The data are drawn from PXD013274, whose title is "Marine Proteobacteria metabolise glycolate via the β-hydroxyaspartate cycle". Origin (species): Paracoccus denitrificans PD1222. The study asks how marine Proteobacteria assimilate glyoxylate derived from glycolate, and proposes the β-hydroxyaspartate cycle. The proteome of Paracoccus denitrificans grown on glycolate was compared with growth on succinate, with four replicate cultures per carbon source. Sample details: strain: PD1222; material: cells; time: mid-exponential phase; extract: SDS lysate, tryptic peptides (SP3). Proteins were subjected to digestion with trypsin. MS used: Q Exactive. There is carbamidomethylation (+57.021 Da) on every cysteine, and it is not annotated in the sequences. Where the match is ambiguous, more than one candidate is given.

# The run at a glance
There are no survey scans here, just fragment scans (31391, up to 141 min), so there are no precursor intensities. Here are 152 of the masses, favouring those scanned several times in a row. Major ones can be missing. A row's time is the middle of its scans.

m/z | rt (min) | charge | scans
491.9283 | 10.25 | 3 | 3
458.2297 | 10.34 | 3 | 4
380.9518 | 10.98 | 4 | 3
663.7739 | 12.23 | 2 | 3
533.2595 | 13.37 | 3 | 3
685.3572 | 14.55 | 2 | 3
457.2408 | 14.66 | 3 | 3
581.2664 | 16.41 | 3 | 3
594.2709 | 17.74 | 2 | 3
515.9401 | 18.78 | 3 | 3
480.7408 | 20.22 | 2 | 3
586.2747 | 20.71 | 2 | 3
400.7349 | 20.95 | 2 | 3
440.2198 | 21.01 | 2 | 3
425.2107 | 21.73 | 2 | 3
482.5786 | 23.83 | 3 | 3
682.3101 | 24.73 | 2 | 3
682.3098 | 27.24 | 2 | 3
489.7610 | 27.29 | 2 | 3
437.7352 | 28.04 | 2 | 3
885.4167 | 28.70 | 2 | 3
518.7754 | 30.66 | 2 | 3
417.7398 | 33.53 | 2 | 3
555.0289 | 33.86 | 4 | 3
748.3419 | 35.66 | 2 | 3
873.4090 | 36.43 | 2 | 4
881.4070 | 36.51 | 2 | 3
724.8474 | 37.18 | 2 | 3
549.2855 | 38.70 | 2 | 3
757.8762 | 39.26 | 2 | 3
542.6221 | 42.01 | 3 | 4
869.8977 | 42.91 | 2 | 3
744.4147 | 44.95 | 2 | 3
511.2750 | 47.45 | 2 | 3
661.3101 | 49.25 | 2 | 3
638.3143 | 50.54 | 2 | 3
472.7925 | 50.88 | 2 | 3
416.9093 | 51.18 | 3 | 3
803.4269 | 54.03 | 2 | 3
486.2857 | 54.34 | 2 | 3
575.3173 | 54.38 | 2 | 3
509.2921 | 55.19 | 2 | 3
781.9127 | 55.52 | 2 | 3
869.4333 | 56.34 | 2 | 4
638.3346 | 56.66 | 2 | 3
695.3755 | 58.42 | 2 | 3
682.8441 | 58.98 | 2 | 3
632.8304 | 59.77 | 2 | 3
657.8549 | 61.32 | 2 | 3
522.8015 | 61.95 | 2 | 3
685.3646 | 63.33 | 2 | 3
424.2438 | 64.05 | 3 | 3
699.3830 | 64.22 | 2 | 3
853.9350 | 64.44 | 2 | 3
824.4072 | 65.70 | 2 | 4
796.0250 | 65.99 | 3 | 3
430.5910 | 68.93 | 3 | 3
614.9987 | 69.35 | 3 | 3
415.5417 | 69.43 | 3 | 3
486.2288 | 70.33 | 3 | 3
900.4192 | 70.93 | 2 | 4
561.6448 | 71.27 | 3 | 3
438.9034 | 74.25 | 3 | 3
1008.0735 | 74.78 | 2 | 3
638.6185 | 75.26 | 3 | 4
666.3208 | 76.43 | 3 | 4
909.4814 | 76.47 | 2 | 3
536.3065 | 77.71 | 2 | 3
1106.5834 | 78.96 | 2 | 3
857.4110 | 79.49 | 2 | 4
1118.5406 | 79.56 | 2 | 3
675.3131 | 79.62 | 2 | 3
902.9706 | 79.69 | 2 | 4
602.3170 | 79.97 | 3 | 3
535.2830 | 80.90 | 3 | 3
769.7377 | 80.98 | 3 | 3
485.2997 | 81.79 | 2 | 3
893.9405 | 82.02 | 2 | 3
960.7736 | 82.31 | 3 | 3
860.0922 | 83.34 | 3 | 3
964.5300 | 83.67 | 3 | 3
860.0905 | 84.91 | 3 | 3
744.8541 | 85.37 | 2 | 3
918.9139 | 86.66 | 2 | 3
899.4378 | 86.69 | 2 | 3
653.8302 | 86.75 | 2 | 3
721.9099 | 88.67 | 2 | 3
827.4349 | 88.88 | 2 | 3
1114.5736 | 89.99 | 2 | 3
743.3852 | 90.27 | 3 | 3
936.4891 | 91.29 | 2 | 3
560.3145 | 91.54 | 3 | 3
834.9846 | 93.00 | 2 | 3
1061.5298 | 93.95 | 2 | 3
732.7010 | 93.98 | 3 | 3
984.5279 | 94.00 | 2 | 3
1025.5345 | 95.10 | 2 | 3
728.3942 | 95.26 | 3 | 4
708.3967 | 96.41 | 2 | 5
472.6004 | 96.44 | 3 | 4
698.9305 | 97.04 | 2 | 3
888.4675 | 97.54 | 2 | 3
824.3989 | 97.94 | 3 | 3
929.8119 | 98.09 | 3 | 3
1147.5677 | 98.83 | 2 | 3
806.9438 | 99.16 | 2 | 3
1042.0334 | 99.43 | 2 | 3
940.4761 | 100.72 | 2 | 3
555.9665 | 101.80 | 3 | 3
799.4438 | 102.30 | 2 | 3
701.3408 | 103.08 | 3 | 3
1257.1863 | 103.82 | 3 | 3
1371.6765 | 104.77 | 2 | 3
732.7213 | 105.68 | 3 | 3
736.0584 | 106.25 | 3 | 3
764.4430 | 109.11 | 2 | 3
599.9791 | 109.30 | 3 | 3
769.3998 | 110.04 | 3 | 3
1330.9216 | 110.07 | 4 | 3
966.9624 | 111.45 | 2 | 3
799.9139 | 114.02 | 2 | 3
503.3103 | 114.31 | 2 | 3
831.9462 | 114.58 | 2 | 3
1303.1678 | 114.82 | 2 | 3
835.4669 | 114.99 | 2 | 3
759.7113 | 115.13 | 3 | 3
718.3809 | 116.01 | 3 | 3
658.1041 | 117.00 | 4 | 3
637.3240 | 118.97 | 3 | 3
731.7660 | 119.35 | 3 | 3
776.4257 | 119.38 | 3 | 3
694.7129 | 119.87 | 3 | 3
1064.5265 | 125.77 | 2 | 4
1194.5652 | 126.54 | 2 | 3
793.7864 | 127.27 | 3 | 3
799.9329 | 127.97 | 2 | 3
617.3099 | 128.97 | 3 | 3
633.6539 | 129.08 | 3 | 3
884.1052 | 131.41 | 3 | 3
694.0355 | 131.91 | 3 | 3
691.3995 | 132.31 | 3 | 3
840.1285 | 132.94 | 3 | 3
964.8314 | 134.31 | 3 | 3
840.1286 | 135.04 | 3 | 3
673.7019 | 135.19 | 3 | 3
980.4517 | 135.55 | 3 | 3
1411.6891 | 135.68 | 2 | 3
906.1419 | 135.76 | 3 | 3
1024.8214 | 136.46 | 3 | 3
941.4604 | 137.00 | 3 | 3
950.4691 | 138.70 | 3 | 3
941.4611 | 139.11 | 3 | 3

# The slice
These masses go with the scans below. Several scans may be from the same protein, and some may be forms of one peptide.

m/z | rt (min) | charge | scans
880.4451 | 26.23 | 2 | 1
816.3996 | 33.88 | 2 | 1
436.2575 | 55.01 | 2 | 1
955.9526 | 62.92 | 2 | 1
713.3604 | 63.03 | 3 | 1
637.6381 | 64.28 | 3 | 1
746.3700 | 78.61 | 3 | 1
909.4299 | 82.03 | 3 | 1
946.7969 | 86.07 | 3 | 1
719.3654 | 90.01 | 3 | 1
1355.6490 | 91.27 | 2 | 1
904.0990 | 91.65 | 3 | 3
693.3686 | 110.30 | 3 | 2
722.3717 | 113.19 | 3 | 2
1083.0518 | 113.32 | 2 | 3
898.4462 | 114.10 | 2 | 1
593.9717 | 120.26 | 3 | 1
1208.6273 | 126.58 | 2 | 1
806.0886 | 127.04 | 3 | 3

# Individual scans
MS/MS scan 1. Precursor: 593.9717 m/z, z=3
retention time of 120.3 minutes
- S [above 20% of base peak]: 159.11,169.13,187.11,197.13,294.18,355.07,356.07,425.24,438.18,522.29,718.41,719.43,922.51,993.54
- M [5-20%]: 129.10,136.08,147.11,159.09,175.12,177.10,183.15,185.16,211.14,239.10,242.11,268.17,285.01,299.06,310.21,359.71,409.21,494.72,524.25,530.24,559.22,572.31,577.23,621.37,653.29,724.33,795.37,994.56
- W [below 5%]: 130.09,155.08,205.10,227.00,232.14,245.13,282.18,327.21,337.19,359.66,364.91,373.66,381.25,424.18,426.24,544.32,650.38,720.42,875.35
Peak assignments: 147.11 -> y1 +K, 294.18 -> y2 +F, 409.21 -> y3 +D, 522.29 -> y4 +I, 621.37 -> y5 +V, 718.41 -> y6 +P, 359.71 -> y6 2+, 922.51 -> y8 +GF, 993.54 -> y9 +A, 187.11 -> b2 +SV, 577.23 -> b6, 129.10 -> y1-H2O, 130.09 -> y1-NH3, 559.22 -> b6-H2O, 159.11 -> a2, 155.08 -> internal GP, 169.13 -> internal PV-CO, 177.10 -> internal GF-CO, 183.15 -> internal PL-CO, 197.13 -> internal PV, 205.10 -> internal GF, 211.14 -> internal PL, 242.11 -> internal SGP, 245.13 -> internal FP, 268.17 -> internal GPL, 282.18 -> internal PLA, 310.21 -> internal PVI, 425.24 -> internal PVID, 572.31 -> internal PVIDF
Best hit: SVMDSGPLAGFPVIDFK
How sure: very strong

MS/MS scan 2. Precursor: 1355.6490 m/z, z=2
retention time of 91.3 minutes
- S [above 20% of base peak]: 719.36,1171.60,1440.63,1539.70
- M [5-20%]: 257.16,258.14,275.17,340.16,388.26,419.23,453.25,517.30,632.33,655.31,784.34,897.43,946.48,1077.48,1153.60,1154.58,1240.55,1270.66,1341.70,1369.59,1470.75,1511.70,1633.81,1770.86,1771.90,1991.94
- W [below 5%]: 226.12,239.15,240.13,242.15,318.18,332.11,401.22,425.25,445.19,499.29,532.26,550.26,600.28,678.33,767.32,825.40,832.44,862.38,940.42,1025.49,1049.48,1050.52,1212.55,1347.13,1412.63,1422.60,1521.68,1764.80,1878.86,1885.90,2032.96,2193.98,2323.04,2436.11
Peak assignments: 275.17 -> y2 +QK, 388.26 -> y3 +I, 517.30 -> y4 +E, 632.33 -> y5 +D, 719.36 -> y6 +S, 832.44 -> y7 +I, 946.48 -> y8 +N, 1171.60 -> y10 +PQ, 1270.66 -> y11 +V, 1341.70 -> y12 +A, 1470.75 -> y13 +E, 1633.81 -> y14 +Y, 1770.86 -> y15 +H, 1885.90 -> y16 +D, 2032.96 -> y17 +F, 318.18 -> b3 +AVF, 419.23 -> b4 +T, 678.33 -> b6 +MQ, 825.40 -> b7 +F, 940.42 -> b8 +D, 1077.48 -> b9 +H, 1240.55 -> b10 +Y, 1369.59 -> b11 +E, 1440.63 -> b12 +A, 1539.70 -> b13 +V, 1764.80 -> b15 +PQ, 1878.86 -> b16 +N, 1991.94 -> b17 +I, 2193.98 -> b19 +SD, 2323.04 -> b20 +E, 2436.11 -> b21 +I, 257.16 -> y2-H2O, 258.14 -> y2-NH3, 499.29 -> y4-H2O, 1153.60 -> y10-H2O, 1154.58 -> y10-NH3, 401.22 -> b4-H2O, 532.26 -> b5-H2O, 1521.68 -> b13-H2O, 1212.55 -> a10, 1412.63 -> a12, 1511.70 -> a13, 1347.13 -> precursor-NH3 2+, 226.12 -> internal PQ, 242.15 -> internal IQ, 332.11 -> internal SDE, 340.16 -> internal PQN, 445.19 -> internal ISDE, 453.25 -> internal PQNI, 655.31 -> internal PQNISD
Best hit: AVFTMQFDHYEAVPQNISDEIQK
How sure: very strong

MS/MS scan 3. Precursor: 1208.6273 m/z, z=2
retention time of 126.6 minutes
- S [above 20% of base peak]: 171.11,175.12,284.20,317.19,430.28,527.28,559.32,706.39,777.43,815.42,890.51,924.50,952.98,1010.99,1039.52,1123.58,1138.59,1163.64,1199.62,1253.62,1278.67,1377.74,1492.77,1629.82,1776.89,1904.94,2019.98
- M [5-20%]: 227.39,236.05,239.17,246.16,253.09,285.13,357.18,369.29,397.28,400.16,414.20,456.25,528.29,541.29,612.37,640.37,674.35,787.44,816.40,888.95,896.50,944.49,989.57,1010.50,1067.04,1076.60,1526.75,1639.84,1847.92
Peak assignments: 175.12 -> y1 +R, 246.16 -> y2 +A, 317.19 -> y3 +A, 430.28 -> y4 +I, 559.32 -> y5 +E, 706.39 -> y6 +F, 777.43 -> y7 +A, 890.51 -> y8 +L, 989.57 -> y9 +V, 1076.60 -> y10 +S, 1163.64 -> y11 +S, 1278.67 -> y12 +D, 1377.74 -> y13 +V, 1492.77 -> y14 +D, 1629.82 -> y15 +H, 815.42 -> y15 2+, 1776.89 -> y16 +F, 888.95 -> y16 2+, 1847.92 -> y17 +A, 1904.94 -> y18 +G, 952.98 -> y18 2+, 2019.98 -> y19 +D, 1010.50 -> y19 2+, 1067.04 -> y20 2+ +I, 1123.58 -> y21 2+ +L, 171.11 -> b2 +VA, 284.20 -> b3 +L, 397.28 -> b4 +I, 640.37 -> b7 +DGA, 787.44 -> b8 +F, 924.50 -> b9 +H, 1039.52 -> b10 +D, 1138.59 -> b11 +V, 1253.62 -> b12 +D, 1526.75 -> b15 +SSV, 1639.84 -> b16 +L, 369.29 -> a4, 896.50 -> a9, 1199.62 -> precursor-H2O 2+, 253.09 -> internal HD, 285.13 -> internal FH, 357.18 -> internal IDGA, 400.16 -> internal FHD
Best hit: VALIDGAFHDVDSSVLAFEIAAR
How sure: very strong

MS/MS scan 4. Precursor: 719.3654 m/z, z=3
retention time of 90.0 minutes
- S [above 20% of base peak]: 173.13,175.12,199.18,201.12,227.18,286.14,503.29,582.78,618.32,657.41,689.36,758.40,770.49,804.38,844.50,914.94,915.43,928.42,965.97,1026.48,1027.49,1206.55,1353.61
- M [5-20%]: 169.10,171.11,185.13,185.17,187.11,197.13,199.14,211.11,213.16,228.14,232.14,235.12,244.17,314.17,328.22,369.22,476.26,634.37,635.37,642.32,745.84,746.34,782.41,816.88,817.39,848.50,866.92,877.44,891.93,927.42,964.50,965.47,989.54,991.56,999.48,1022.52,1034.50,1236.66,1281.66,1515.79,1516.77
Peak assignments: 175.12 -> y1 +R, 503.29 -> y5, 618.32 -> y6 +D, 689.36 -> y7 +A, 804.38 -> y8 +D, 1034.50 -> y10 +MV, 1206.55 -> y12 +GD, 1353.61 -> y13 +F, 745.84 -> y14 2+ +H, 816.88 -> y16 2+ +AA, 914.94 -> y18 2+ +PV, 965.47 -> y19 2+ +T, 227.18 -> b2 +IL, 328.22 -> b3 +T, 989.54 -> b10-H2O, 199.18 -> a2, 171.11 -> internal VA, 197.13 -> internal PV, 286.14 -> internal VDA, 369.22 -> internal TPVA, 476.26 -> internal PVAAH, 746.34 -> y14 2+ 13C, 817.39 -> y16 2+ 13C
Best hit: ILTPVAAHFGDMVDADASGLR
How sure: very strong

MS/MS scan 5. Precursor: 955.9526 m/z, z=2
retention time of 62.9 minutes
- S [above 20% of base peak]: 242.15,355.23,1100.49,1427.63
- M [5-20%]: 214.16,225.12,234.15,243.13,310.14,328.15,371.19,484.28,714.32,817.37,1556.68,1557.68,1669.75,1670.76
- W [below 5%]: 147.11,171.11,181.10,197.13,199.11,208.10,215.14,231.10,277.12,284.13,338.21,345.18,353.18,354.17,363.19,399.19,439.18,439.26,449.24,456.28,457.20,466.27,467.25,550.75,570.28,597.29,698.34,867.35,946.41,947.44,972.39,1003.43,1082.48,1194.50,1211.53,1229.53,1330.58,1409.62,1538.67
Peak assignments: 147.11 -> y1 +K, 234.15 -> y2 +S, 363.19 -> y3 +E, 597.29 -> y5 +SF, 817.37 -> y7 +GY, 946.41 -> y8 +E, 1003.43 -> y9 +G, 1100.49 -> y10 +P, 550.75 -> y10 2+, 1229.53 -> y11 +E, 1330.58 -> y12 +T, 1427.63 -> y13 +P, 714.32 -> y13 2+, 1556.68 -> y14 +E, 1669.75 -> y15 +I, 242.15 -> b2 +LQ, 355.23 -> b3 +I, 484.28 -> b4 +E, 345.18 -> y3-H2O, 1082.48 -> y10-H2O, 1211.53 -> y11-H2O, 1409.62 -> y13-H2O, 1538.67 -> y14-H2O, 225.12 -> b2-NH3, 338.21 -> b3-NH3, 466.27 -> b4-H2O, 467.25 -> b4-NH3, 214.16 -> a2, 456.28 -> a4, 947.44 -> precursor-NH3 2+, 171.11 -> internal PT-CO, 181.10 -> internal PT-H2O, 199.11 -> internal PT, 231.10 -> internal TE, 277.12 -> internal FE, 284.13 -> internal EPG, 310.14 -> internal EPT-H2O, 328.15 -> internal EPT, 353.18 -> internal QIE-H2O, 371.19 -> internal QIE, 457.20 -> internal EPTE, 1557.68 -> y14 13C, 1670.76 -> y15 13C
Best hit: LQIEPTEPGEGYSFESK
How sure: very strong

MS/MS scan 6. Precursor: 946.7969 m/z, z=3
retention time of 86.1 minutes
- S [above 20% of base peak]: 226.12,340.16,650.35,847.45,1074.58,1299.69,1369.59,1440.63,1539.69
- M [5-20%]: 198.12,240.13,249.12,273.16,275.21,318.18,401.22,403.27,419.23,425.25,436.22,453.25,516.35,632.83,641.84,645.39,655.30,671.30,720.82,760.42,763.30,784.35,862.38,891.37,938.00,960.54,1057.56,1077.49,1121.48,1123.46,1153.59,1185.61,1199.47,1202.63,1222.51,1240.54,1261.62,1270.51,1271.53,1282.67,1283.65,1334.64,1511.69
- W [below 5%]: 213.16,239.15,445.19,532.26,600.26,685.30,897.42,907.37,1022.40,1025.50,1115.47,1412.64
Against scan 2, the neutral mass is about 128.09 Da heavier. Shared peaks include that scan's b3, b4, b9, b10, b11, b12 and b13. Shifted by that mass: scan 2's y2 to 403.27 (y3 here), y3 to 516.35 (y4 here), y4 to 645.39 (y5 here), y5 to 760.42 (y6 here), y6 to 847.45 (y7 here).
Peak assignments: 275.21 -> y2 +KK, 403.27 -> y3 +Q, 516.35 -> y4 +I, 645.39 -> y5 +E, 760.42 -> y6 +D, 847.45 -> y7 +S, 960.54 -> y8 +I, 1074.58 -> y9 +N, 1202.63 -> y10 +Q, 1299.69 -> y11 +P, 650.35 -> y11 2+, 1334.64 -> y22 2+, 318.18 -> b3 +AVF, 419.23 -> b4 +T, 1077.49 -> b9, 1240.54 -> b10 +Y, 1369.59 -> b11 +E, 685.30 -> b11 2+, 1440.63 -> b12 +A, 720.82 -> b12 2+, 1539.69 -> b13 +V, 1057.56 -> y9-NH3, 1185.61 -> y10-NH3, 1282.67 -> y11-NH3, 641.84 -> y11-NH3 2+, 401.22 -> b4-H2O, 532.26 -> b5-H2O, 1412.64 -> a12, 1511.69 -> a13, 198.12 -> internal PQ-CO, 226.12 -> internal PQ, 249.12 -> internal FT, 340.16 -> internal PQN, 445.19 -> internal ISDE, 453.25 -> internal PQNI, 655.30 -> internal PQNISD
Best hit: AVFTMQFDHYEAVPQNISDEIQKK
How sure: very strong

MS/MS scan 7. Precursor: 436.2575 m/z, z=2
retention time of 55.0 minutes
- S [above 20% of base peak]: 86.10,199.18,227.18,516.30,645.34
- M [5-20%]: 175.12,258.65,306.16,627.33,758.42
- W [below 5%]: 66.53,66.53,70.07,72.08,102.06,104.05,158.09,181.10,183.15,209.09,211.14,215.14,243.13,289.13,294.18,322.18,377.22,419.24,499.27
Peak assignments: 175.12 -> y1 +R, 306.16 -> y2 +M, 419.24 -> y3 +I, 516.30 -> y4 +P, 258.65 -> y4 2+, 645.34 -> y5 +E, 758.42 -> y6 +L, 227.18 -> b2 +LL, 158.09 -> y1-NH3, 289.13 -> y2-NH3, 499.27 -> y4-NH3, 627.33 -> y5-H2O, 199.18 -> a2, 183.15 -> internal PI-CO, 211.14 -> internal PI, 215.14 -> internal LE-CO, 243.13 -> internal LE, 70.07 -> imm P, 86.10 -> imm L/I, 102.06 -> imm E, 104.05 -> imm M
Best hit: LLEPIMR
How sure: very strong

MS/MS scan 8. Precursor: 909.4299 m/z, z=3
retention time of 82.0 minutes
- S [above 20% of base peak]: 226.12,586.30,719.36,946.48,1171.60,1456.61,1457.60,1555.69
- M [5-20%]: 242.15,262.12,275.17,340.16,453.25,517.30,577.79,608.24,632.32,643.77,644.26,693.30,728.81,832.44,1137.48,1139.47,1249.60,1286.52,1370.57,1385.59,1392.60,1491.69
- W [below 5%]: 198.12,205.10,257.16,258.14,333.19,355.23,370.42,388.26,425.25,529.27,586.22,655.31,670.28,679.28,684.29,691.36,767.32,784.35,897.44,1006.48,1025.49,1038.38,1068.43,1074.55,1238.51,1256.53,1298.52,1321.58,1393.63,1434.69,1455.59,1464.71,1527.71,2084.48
Against scan 2, the neutral mass is about 15.98 Da heavier. Shared peaks include scan 2's y2, y3, y4, y5, y6, y7, y8 and y10. Moved by the same mass: scan 2's b10 to 1256.53, b11 to 1385.59, b12 to 1456.61, b13 to 1555.69.
Peak assignments: 275.17 -> y2 +QK, 388.26 -> y3 +I, 517.30 -> y4 +E, 632.32 -> y5 +D, 719.36 -> y6 +S, 832.44 -> y7 +I, 946.48 -> y8 +N, 1074.55 -> y9 +Q, 1171.60 -> y10 +P, 586.30 -> y10 2+, 1256.53 -> b10, 1385.59 -> b11 +E, 693.30 -> b11 2+, 1456.61 -> b12 +A, 728.81 -> b12 2+, 1555.69 -> b13 +V, 257.16 -> y2-H2O, 258.14 -> y2-NH3, 529.27 -> y9-NH3 2+, 577.79 -> y10-NH3 2+, 1238.51 -> b10-H2O, 1321.58 -> b11-CH4SO, 684.29 -> b11-H2O 2+, 1491.69 -> b13-CH4SO, 198.12 -> internal PQ-CO, 226.12 -> internal PQ, 242.15 -> internal IQ, 340.16 -> internal PQN, 453.25 -> internal PQNI, 655.31 -> internal PQNISD
Best hit: AVFTM[+15.9949]QFDHYEAVPQNISDEIQK
How sure: very strong

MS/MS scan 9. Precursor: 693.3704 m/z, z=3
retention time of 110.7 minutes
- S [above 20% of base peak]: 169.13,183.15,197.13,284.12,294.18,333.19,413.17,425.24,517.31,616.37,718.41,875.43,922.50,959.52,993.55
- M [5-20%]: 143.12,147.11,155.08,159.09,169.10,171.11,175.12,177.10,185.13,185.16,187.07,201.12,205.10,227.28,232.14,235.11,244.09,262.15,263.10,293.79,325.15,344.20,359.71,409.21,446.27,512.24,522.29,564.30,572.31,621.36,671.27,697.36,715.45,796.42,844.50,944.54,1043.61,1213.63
Against scan 1, the neutral mass is about 298.20 Da heavier. The peaks in common include scan 1's y2, y3, y4, y5, y6, y6 2+, y8 and y9. Shifted by that mass: scan 1's b6 to 875.43 (b9 here).
Peak assignments: 147.11 -> y1 +K, 294.18 -> y2 +F, 409.21 -> y3 +D, 522.29 -> y4 +I, 621.36 -> y5 +V, 718.41 -> y6 +P, 359.71 -> y6 2+, 922.50 -> y8 +GF, 993.55 -> y9 +A, 171.11 -> b2 +GI, 875.43 -> b9, 1213.63 -> b13, 143.12 -> a2, 344.20 -> internal FPV, 425.24 -> internal PVID
Best hit: GIKSVMDSGPLAGFPVIDFK
How sure: very strong

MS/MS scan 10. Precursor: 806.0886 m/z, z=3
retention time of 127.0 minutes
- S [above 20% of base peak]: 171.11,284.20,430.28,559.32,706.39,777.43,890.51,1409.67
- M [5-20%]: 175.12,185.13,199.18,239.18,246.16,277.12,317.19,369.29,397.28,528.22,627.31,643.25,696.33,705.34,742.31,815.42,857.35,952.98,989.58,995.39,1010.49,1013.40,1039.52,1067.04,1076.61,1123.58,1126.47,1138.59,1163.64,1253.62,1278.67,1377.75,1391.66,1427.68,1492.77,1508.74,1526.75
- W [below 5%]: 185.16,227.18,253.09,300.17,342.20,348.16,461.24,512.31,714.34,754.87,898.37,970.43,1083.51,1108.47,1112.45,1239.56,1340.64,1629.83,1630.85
Same neutral mass as scan 3, at another charge and at about the same time. Shared peaks include that scan's y13, y14, y15, y15 2+, y18 2+, y19 2+, y20 2+ and y21 2+.
Peak assignments: 175.12 -> y1 +R, 246.16 -> y2 +A, 317.19 -> y3 +A, 430.28 -> y4 +I, 559.32 -> y5 +E, 706.39 -> y6 +F, 777.43 -> y7 +A, 890.51 -> y8 +L, 989.58 -> y9 +V, 1076.61 -> y10 +S, 1163.64 -> y11 +S, 1278.67 -> y12 +D, 1377.75 -> y13 +V, 1492.77 -> y14 +D, 1629.83 -> y15 +H, 815.42 -> y15 2+, 952.98 -> y18 2+ +GAF, 1010.49 -> y19 2+ +D, 1067.04 -> y20 2+ +I, 1123.58 -> y21 2+ +L, 171.11 -> b2 +VA, 284.20 -> b3 +L, 397.28 -> b4 +I, 512.31 -> b5 +D, 1039.52 -> b10, 1138.59 -> b11 +V, 1253.62 -> b12 +D, 627.31 -> b12 2+, 1340.64 -> b13 +S, 1427.68 -> b14 +S, 714.34 -> b14 2+, 1526.75 -> b15 +V, 300.17 -> y3-NH3, 1409.67 -> b14-H2O, 705.34 -> b14-H2O 2+, 1508.74 -> b15-H2O, 754.87 -> b15-H2O 2+, 369.29 -> a4, 185.13 -> internal AL, 199.18 -> internal LI-CO, 227.18 -> internal LI, 253.09 -> internal HD, 277.12 -> internal FE, 342.20 -> internal LID, 348.16 -> internal AFE, 461.24 -> internal LAFE
Best hit: VALIDGAFHDVDSSVLAFEIAAR
How sure: very strong

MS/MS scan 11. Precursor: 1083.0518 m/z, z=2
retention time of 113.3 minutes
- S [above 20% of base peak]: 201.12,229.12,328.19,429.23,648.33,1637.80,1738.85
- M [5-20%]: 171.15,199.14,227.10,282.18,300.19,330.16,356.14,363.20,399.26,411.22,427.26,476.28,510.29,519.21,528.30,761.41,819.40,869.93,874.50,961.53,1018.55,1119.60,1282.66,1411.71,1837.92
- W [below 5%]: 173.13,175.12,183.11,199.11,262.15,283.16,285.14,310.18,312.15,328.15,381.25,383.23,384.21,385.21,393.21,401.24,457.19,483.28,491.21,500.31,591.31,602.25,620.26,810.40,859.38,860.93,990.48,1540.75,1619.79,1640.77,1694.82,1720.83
Peak assignments: 175.12 -> y1 +R, 262.15 -> y2 +S, 363.20 -> y3 +T, 476.28 -> y4 +L, 591.31 -> y5 +D, 648.33 -> y6 +G, 761.41 -> y7 +I, 874.50 -> y8 +I, 961.53 -> y9 +S, 1018.55 -> y10 +G, 1119.60 -> y11 +T, 1282.66 -> y12 +Y, 1411.71 -> y13 +E, 1540.75 -> y14 +E, 1637.80 -> y15 +P, 819.40 -> y15 2+, 1738.85 -> y16 +T, 869.93 -> y16 2+, 1837.92 -> y17 +V, 229.12 -> b2 +VE, 328.19 -> b3 +V, 427.26 -> b4 +V, 528.30 -> b5 +T, 1619.79 -> y15-H2O, 810.40 -> y15-H2O 2+, 1720.83 -> y16-H2O, 860.93 -> y16-H2O 2+, 310.18 -> b3-H2O, 510.29 -> b5-H2O, 201.12 -> a2, 300.19 -> a3, 399.26 -> a4, 500.31 -> a5, 171.15 -> internal VV-CO, 199.11 -> internal TP, 199.14 -> internal VV, 227.10 -> internal PE, 312.15 -> internal DLT-H2O, 328.15 -> internal TPE, 330.16 -> internal DLT, 356.14 -> internal PEE, 429.23 -> internal EVVT, 519.21 -> internal PEEY, 620.26 -> internal PEEYT
Best hit: VEVVTPEEYTGSIIGDLTSR
How sure: very strong

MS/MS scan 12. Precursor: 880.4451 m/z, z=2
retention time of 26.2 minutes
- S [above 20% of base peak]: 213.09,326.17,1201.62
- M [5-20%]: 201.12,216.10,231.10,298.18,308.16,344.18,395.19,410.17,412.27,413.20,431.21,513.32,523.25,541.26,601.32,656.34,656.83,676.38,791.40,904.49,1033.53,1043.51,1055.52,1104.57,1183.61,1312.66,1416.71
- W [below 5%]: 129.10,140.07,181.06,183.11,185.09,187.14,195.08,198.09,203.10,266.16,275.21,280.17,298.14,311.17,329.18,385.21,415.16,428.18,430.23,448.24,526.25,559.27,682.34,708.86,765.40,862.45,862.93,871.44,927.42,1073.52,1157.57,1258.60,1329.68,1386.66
Peak assignments: 275.21 -> y2 +KK, 412.27 -> y3 +H, 513.32 -> y4 +T, 676.38 -> y5 +Y, 791.40 -> y6 +D, 904.49 -> y7 +I, 1033.53 -> y8 +E, 1104.57 -> y9 +A, 1201.62 -> y10 +P, 601.32 -> y10 2+, 1329.68 -> y11 +Q, 1416.71 -> y12 +S, 708.86 -> y12 2+, 765.40 -> y13 2+ +I, 231.10 -> b2 +ET, 344.18 -> b3 +I, 431.21 -> b4 +S, 559.27 -> b5 +Q, 129.10 -> y1-H2O, 1183.61 -> y10-H2O, 1312.66 -> y11-NH3, 656.34 -> y11-H2O 2+, 656.83 -> y11-NH3 2+, 213.09 -> b2-H2O, 326.17 -> b3-H2O, 413.20 -> b4-H2O, 541.26 -> b5-H2O, 203.10 -> a2, 871.44 -> precursor-H2O 2+, 183.11 -> internal IS-H2O, 198.09 -> internal SQ-H2O, 201.12 -> internal IS, 216.10 -> internal SQ, 266.16 -> internal HK, 298.14 -> internal PAE, 311.17 -> internal ISQ-H2O, 329.18 -> internal ISQ, 430.23 -> internal TISQ, 526.25 -> internal PAEID
Best hit: ETISQPAEIDYTHKK
How sure: very strong

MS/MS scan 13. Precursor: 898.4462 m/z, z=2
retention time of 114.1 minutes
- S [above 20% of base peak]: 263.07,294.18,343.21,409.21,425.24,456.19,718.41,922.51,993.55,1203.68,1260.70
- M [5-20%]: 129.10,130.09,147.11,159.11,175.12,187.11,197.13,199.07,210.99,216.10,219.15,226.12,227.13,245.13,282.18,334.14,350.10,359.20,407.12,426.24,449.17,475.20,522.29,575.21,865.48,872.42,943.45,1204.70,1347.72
Relative to scan 1, this peptide measures about 15.98 Da heavier. The peaks in common include that scan's b2, y1, y2, y3, y4, y6, y8 and y9.
Peak assignments: 147.11 -> y1 +K, 294.18 -> y2 +F, 409.21 -> y3 +D, 522.29 -> y4 +I, 718.41 -> y6 +PV, 865.48 -> y7 +F, 922.51 -> y8 +G, 993.55 -> y9 +A, 1203.68 -> y11 +PL, 1260.70 -> y12 +G, 1347.72 -> y13 +S, 187.11 -> b2 +SV, 334.14 -> b3 +M[+15.9949], 449.17 -> b4 +D, 129.10 -> y1-H2O, 130.09 -> y1-NH3, 575.21 -> b6-H2O, 159.11 -> a2, 197.13 -> internal PV, 245.13 -> internal FP, 263.07 -> internal M[+15.9949]D, 282.18 -> internal PLA, 350.10 -> internal M[+15.9949]DS, 407.12 -> internal M[+15.9949]DSG, 425.24 -> internal PVID
Best hit: SVM[+15.9949]DSGPLAGFPVIDFK
How sure: strong

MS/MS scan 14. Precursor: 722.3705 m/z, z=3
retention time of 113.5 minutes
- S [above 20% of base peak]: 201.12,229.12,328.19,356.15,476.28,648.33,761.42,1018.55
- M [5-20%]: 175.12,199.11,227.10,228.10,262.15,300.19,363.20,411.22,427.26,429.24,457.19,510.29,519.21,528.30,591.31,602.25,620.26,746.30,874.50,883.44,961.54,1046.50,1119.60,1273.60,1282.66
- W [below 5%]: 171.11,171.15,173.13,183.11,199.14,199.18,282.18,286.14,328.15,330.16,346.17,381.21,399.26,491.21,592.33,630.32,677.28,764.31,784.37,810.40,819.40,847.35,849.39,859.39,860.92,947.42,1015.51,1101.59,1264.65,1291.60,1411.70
Same neutral mass as scan 11, in a different charge state and at about the same time. Shared peaks include that scan's y7, y8, y9, y10, y11, y12, y13 and y15 2+.
Peak assignments: 175.12 -> y1 +R, 262.15 -> y2 +S, 363.20 -> y3 +T, 476.28 -> y4 +L, 591.31 -> y5 +D, 648.33 -> y6 +G, 761.42 -> y7 +I, 381.21 -> y7 2+, 874.50 -> y8 +I, 961.54 -> y9 +S, 1018.55 -> y10 +G, 1119.60 -> y11 +T, 1282.66 -> y12 +Y, 1411.70 -> y13 +E, 819.40 -> y15 2+ +PE, 229.12 -> b2 +VE, 328.19 -> b3 +V, 427.26 -> b4 +V, 528.30 -> b5 +T, 883.44 -> b8 +PEE, 1046.50 -> b9 +Y, 1291.60 -> b12 +TGS, 346.17 -> y3-NH3, 630.32 -> y6-H2O, 429.24 -> y8-NH3 2+, 1101.59 -> y11-H2O, 1264.65 -> y12-H2O, 810.40 -> y15-H2O 2+, 860.92 -> y16-H2O 2+, 510.29 -> b5-H2O, 1273.60 -> b12-H2O, 201.12 -> a2, 300.19 -> a3, 399.26 -> a4, 171.11 -> internal IG, 171.15 -> internal VV-CO, 199.11 -> internal TP, 199.14 -> internal VV, 227.10 -> internal PE, 286.14 -> internal IGD, 328.15 -> internal TPE, 330.16 -> internal DLT, 356.15 -> internal PEE, 457.19 -> internal TPEE, 519.21 -> internal PEEY, 620.26 -> internal PEEYT, 677.28 -> internal PEEYTG
Best hit: VEVVTPEEYTGSIIGDLTSR
How sure: very strong

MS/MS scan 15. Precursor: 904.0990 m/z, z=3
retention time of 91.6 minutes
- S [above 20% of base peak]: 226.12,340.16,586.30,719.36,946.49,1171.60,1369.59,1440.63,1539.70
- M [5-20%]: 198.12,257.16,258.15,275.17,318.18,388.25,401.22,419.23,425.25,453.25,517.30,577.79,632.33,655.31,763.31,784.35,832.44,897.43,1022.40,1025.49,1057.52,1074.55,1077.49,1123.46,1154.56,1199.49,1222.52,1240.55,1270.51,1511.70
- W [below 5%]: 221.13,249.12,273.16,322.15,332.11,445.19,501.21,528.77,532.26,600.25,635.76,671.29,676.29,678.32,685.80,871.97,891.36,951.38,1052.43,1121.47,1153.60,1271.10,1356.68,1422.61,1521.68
Same neutral mass as scan 2, in a different charge state and at about the same time. Recurring here: scan 2's y2, y3, y4, y5, y6, y7, y8 and y10.
Peak assignments: 275.17 -> y2 +QK, 388.25 -> y3 +I, 517.30 -> y4 +E, 632.33 -> y5 +D, 719.36 -> y6 +S, 832.44 -> y7 +I, 946.49 -> y8 +N, 1074.55 -> y9 +Q, 1171.60 -> y10 +P, 586.30 -> y10 2+, 318.18 -> b3 +AVF, 419.23 -> b4 +T, 678.32 -> b6 +MQ, 1077.49 -> b9 +FDH, 1240.55 -> b10 +Y, 1369.59 -> b11 +E, 1440.63 -> b12 +A, 1539.70 -> b13 +V, 257.16 -> y2-H2O, 258.15 -> y2-NH3, 1057.52 -> y9-NH3, 528.77 -> y9-H2O 2+, 1154.56 -> y10-NH3, 577.79 -> y10-NH3 2+, 401.22 -> b4-H2O, 532.26 -> b5-H2O, 1222.52 -> b10-H2O, 676.29 -> b11-H2O 2+, 1422.61 -> b12-H2O, 1521.68 -> b13-H2O, 1511.70 -> a13, 198.12 -> internal PQ-CO, 221.13 -> internal FT-CO, 226.12 -> internal PQ, 249.12 -> internal FT, 332.11 -> internal SDE, 340.16 -> internal PQN, 453.25 -> internal PQNI, 501.21 -> internal HYEA, 655.31 -> internal PQNISD
Best hit: AVFTMQFDHYEAVPQNISDEIQK
How sure: very strong

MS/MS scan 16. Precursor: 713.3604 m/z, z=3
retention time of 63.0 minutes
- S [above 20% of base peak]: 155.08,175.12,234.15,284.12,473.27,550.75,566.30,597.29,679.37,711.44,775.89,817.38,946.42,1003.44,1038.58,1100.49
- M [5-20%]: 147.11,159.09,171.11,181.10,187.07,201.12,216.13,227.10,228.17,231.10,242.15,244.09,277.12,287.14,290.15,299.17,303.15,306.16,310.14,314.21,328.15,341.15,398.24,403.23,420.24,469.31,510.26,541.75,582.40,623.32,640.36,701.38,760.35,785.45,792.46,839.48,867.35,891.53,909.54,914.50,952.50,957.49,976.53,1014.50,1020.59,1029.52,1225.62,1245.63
Against scan 5, this peptide measures about 227.17 Da heavier. The peaks in common include scan 5's y1, y2, y5, y7, y8, y9, y10 and y10 2+. Moved by the same mass: that scan's b2 to 469.31 (b4 here), b3 to 582.40 (b5 here), b4 to 711.44 (b6 here).
Peak assignments: 147.11 -> y1 +K, 234.15 -> y2 +S, 510.26 -> y4 +FE, 597.29 -> y5 +S, 760.35 -> y6 +Y, 817.38 -> y7 +G, 946.42 -> y8 +E, 1003.44 -> y9 +G, 1100.49 -> y10 +P, 550.75 -> y10 2+, 228.17 -> b2 +VK, 469.31 -> b4 +LQ, 582.40 -> b5 +I, 711.44 -> b6 +E, 909.54 -> b8 +PT, 1038.58 -> b9 +E, 216.13 -> y2-H2O, 290.15 -> y5-H2O 2+, 541.75 -> y10-H2O 2+, 891.53 -> b8-H2O, 155.08 -> internal PG, 187.07 -> internal GE, 227.10 -> internal EP, 231.10 -> internal TE, 242.15 -> internal LQ, 244.09 -> internal GEG, 277.12 -> internal FE, 284.12 -> internal EPG, 310.14 -> internal EPT-H2O, 328.15 -> internal EPT, 341.15 -> internal PGEG
Best hit: VKLQIEPTEPGEGYSFESK
How sure: very strong
Likely co-fragmented peptide: SDDGTCILYIDR [z=2] - 175.12 -> y1, 403.23 -> y3, 566.30 -> y4, 679.37 -> y5, 792.46 -> y6, 952.50 -> y7

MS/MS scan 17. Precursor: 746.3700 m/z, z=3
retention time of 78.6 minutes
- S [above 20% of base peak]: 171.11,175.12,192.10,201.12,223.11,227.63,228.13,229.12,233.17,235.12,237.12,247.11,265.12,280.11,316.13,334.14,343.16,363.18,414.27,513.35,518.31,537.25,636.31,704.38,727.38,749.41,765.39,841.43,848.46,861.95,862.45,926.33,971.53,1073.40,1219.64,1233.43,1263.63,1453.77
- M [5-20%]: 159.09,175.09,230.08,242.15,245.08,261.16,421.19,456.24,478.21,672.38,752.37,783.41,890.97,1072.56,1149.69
Peak assignments: 175.12 -> y1 +R, 518.31 -> y4 +PVF, 704.38 -> y6 +GE, 971.53 -> y9 +PAV, 1072.56 -> y10 +T, 1219.64 -> y11 +F, 1453.77 -> y13 +PH, 727.38 -> y13 2+, 861.95 -> y16 2+ +PTA, 265.12 -> b2 +YT, 247.11 -> b2-H2O, 334.14 -> b3-H2O, 237.12 -> a2, 228.13 -> internal AVG
Best hit: YTSYPTAPHFTPAVGEPVFR
How sure: strong
Likely co-fragmented peptide: LFCFSDDMDGMR [z=2] - 261.16 -> b2, 363.18 -> y3, 421.19 -> b3, 478.21 -> y4, 926.33 -> y8, 1073.40 -> y9, 1233.43 -> y10

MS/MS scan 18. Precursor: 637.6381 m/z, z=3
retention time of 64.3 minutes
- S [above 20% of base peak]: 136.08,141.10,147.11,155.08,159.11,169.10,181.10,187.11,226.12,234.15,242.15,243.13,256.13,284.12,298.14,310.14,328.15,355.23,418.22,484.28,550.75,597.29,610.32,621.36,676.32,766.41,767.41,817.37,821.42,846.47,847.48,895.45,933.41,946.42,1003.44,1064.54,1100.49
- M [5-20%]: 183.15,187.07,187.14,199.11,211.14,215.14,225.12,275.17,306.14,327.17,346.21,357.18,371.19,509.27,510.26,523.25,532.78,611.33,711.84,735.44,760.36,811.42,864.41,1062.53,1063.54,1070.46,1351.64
The same neutral mass as scan 5, in a different charge state. Recurring here: that scan's y1, y2, y5, y7, y8, y9, y10 and y10 2+.
Peak assignments: 147.11 -> y1 +K, 234.15 -> y2 +S, 597.29 -> y5 +SFE, 760.36 -> y6 +Y, 817.37 -> y7 +G, 946.42 -> y8 +E, 1003.44 -> y9 +G, 1100.49 -> y10 +P, 550.75 -> y10 2+, 242.15 -> b2 +LQ, 355.23 -> b3 +I, 484.28 -> b4 +E, 811.42 -> b7 +PTE, 225.12 -> b2-NH3, 284.12 -> internal EPG, 310.14 -> internal EPT-H2O, 328.15 -> internal EPT, 371.19 -> internal QIE, 136.08 -> imm Y
Best hit: LQIEPTEPGEGYSFESK
How sure: very strong
Likely co-fragmented peptide: LPLPAEPQPAEGVTYAQK [z=3] - 211.14 -> b2, 275.17 -> y2, 346.21 -> y3, 509.27 -> y4, 610.32 -> y5, 621.36 -> b6, 766.41 -> y7, 846.47 -> b8, 895.45 -> y8, 1063.54 -> y10

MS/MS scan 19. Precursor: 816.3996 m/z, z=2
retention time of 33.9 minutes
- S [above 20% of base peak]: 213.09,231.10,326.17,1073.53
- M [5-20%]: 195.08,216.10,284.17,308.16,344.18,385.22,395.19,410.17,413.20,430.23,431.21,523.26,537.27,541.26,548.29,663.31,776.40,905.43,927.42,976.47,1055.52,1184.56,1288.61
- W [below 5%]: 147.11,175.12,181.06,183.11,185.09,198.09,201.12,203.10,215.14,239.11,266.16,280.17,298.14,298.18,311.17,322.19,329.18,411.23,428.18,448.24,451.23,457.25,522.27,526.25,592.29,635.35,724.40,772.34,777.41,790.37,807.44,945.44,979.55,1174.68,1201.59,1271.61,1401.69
Against scan 12, this peptide measures about 128.09 Da lighter. Shared peaks include scan 12's b2, b3 and b4. Shifted by that mass: that scan's y2 to 147.11 (y1 here), y3 to 284.17 (y2 here), y4 to 385.22 (y3 here), y5 to 548.29 (y4 here), y6 to 663.31 (y5 here).
Peak assignments: 147.11 -> y1 +K, 284.17 -> y2 +H, 385.22 -> y3 +T, 548.29 -> y4 +Y, 663.31 -> y5 +D, 776.40 -> y6 +I, 976.47 -> y8 +AE, 1073.53 -> y9 +P, 537.27 -> y9 2+, 1201.59 -> y10 +Q, 1288.61 -> y11 +S, 1401.69 -> y12 +I, 231.10 -> b2 +ET, 344.18 -> b3 +I, 431.21 -> b4 +S, 266.16 -> y2-H2O, 1055.52 -> y9-H2O, 1184.56 -> y10-NH3, 592.29 -> y10-H2O 2+, 213.09 -> b2-H2O, 326.17 -> b3-H2O, 413.20 -> b4-H2O, 541.26 -> b5-H2O, 203.10 -> a2, 183.11 -> internal IS-H2O, 198.09 -> internal SQ-H2O, 201.12 -> internal IS, 215.14 -> internal TI, 216.10 -> internal SQ, 239.11 -> internal TH, 298.14 -> internal PAE, 311.17 -> internal ISQ-H2O, 329.18 -> internal ISQ, 411.23 -> internal PAEI, 430.23 -> internal TISQ, 526.25 -> internal PAEID
Best hit: ETISQPAEIDYTHK
How sure: very strong

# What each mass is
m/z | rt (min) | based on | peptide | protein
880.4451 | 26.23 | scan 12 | ETISQPAEIDYTHKK | fusA
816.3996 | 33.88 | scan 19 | ETISQPAEIDYTHK | fusA
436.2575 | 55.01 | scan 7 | LLEPIMR | fusA
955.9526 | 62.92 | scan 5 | LQIEPTEPGEGYSFESK | fusA
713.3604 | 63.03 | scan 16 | VKLQIEPTEPGEGYSFESK | fusA
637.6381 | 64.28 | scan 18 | LQIEPTEPGEGYSFESK | fusA
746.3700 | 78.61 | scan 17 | YTSYPTAPHFTPAVGEPVFR | hemN
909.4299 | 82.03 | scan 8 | AVFTM[+15.9949]QFDHYEAVPQNISDEIQK | fusA
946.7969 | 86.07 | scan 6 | AVFTMQFDHYEAVPQNISDEIQKK | fusA
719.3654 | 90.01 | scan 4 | ILTPVAAHFGDMVDADASGLR | hemN
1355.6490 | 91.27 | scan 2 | AVFTMQFDHYEAVPQNISDEIQK | fusA
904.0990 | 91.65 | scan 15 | AVFTMQFDHYEAVPQNISDEIQK | fusA
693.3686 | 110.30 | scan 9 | GIKSVMDSGPLAGFPVIDFK | fusA
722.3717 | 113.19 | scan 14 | VEVVTPEEYTGSIIGDLTSR | fusA
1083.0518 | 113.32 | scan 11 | VEVVTPEEYTGSIIGDLTSR | fusA
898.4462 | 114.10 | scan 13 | SVM[+15.9949]DSGPLAGFPVIDFK | fusA
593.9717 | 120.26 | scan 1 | SVMDSGPLAGFPVIDFK | fusA
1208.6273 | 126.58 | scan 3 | VALIDGAFHDVDSSVLAFEIAAR | fusA
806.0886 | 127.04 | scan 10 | VALIDGAFHDVDSSVLAFEIAAR | fusA

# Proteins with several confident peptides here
- Scans 1, 2, 3, 5, 6, 7, 8, 9, 10, 11, 12, 13, 14, 15, 16, 18 and 19: 11 peptides of Elongation factor G (fusA, A1B023). These scans cover residues 500-514, 525-543, 560-602, 616-642 and 682-705 of its 707 residues.
- Scans 4 and 17: 2 peptides of Oxygen-independent coproporphyrinogen III oxidase (hemN, Q51676). These scans cover residues 20-39 and 401-421 of its 451 residues.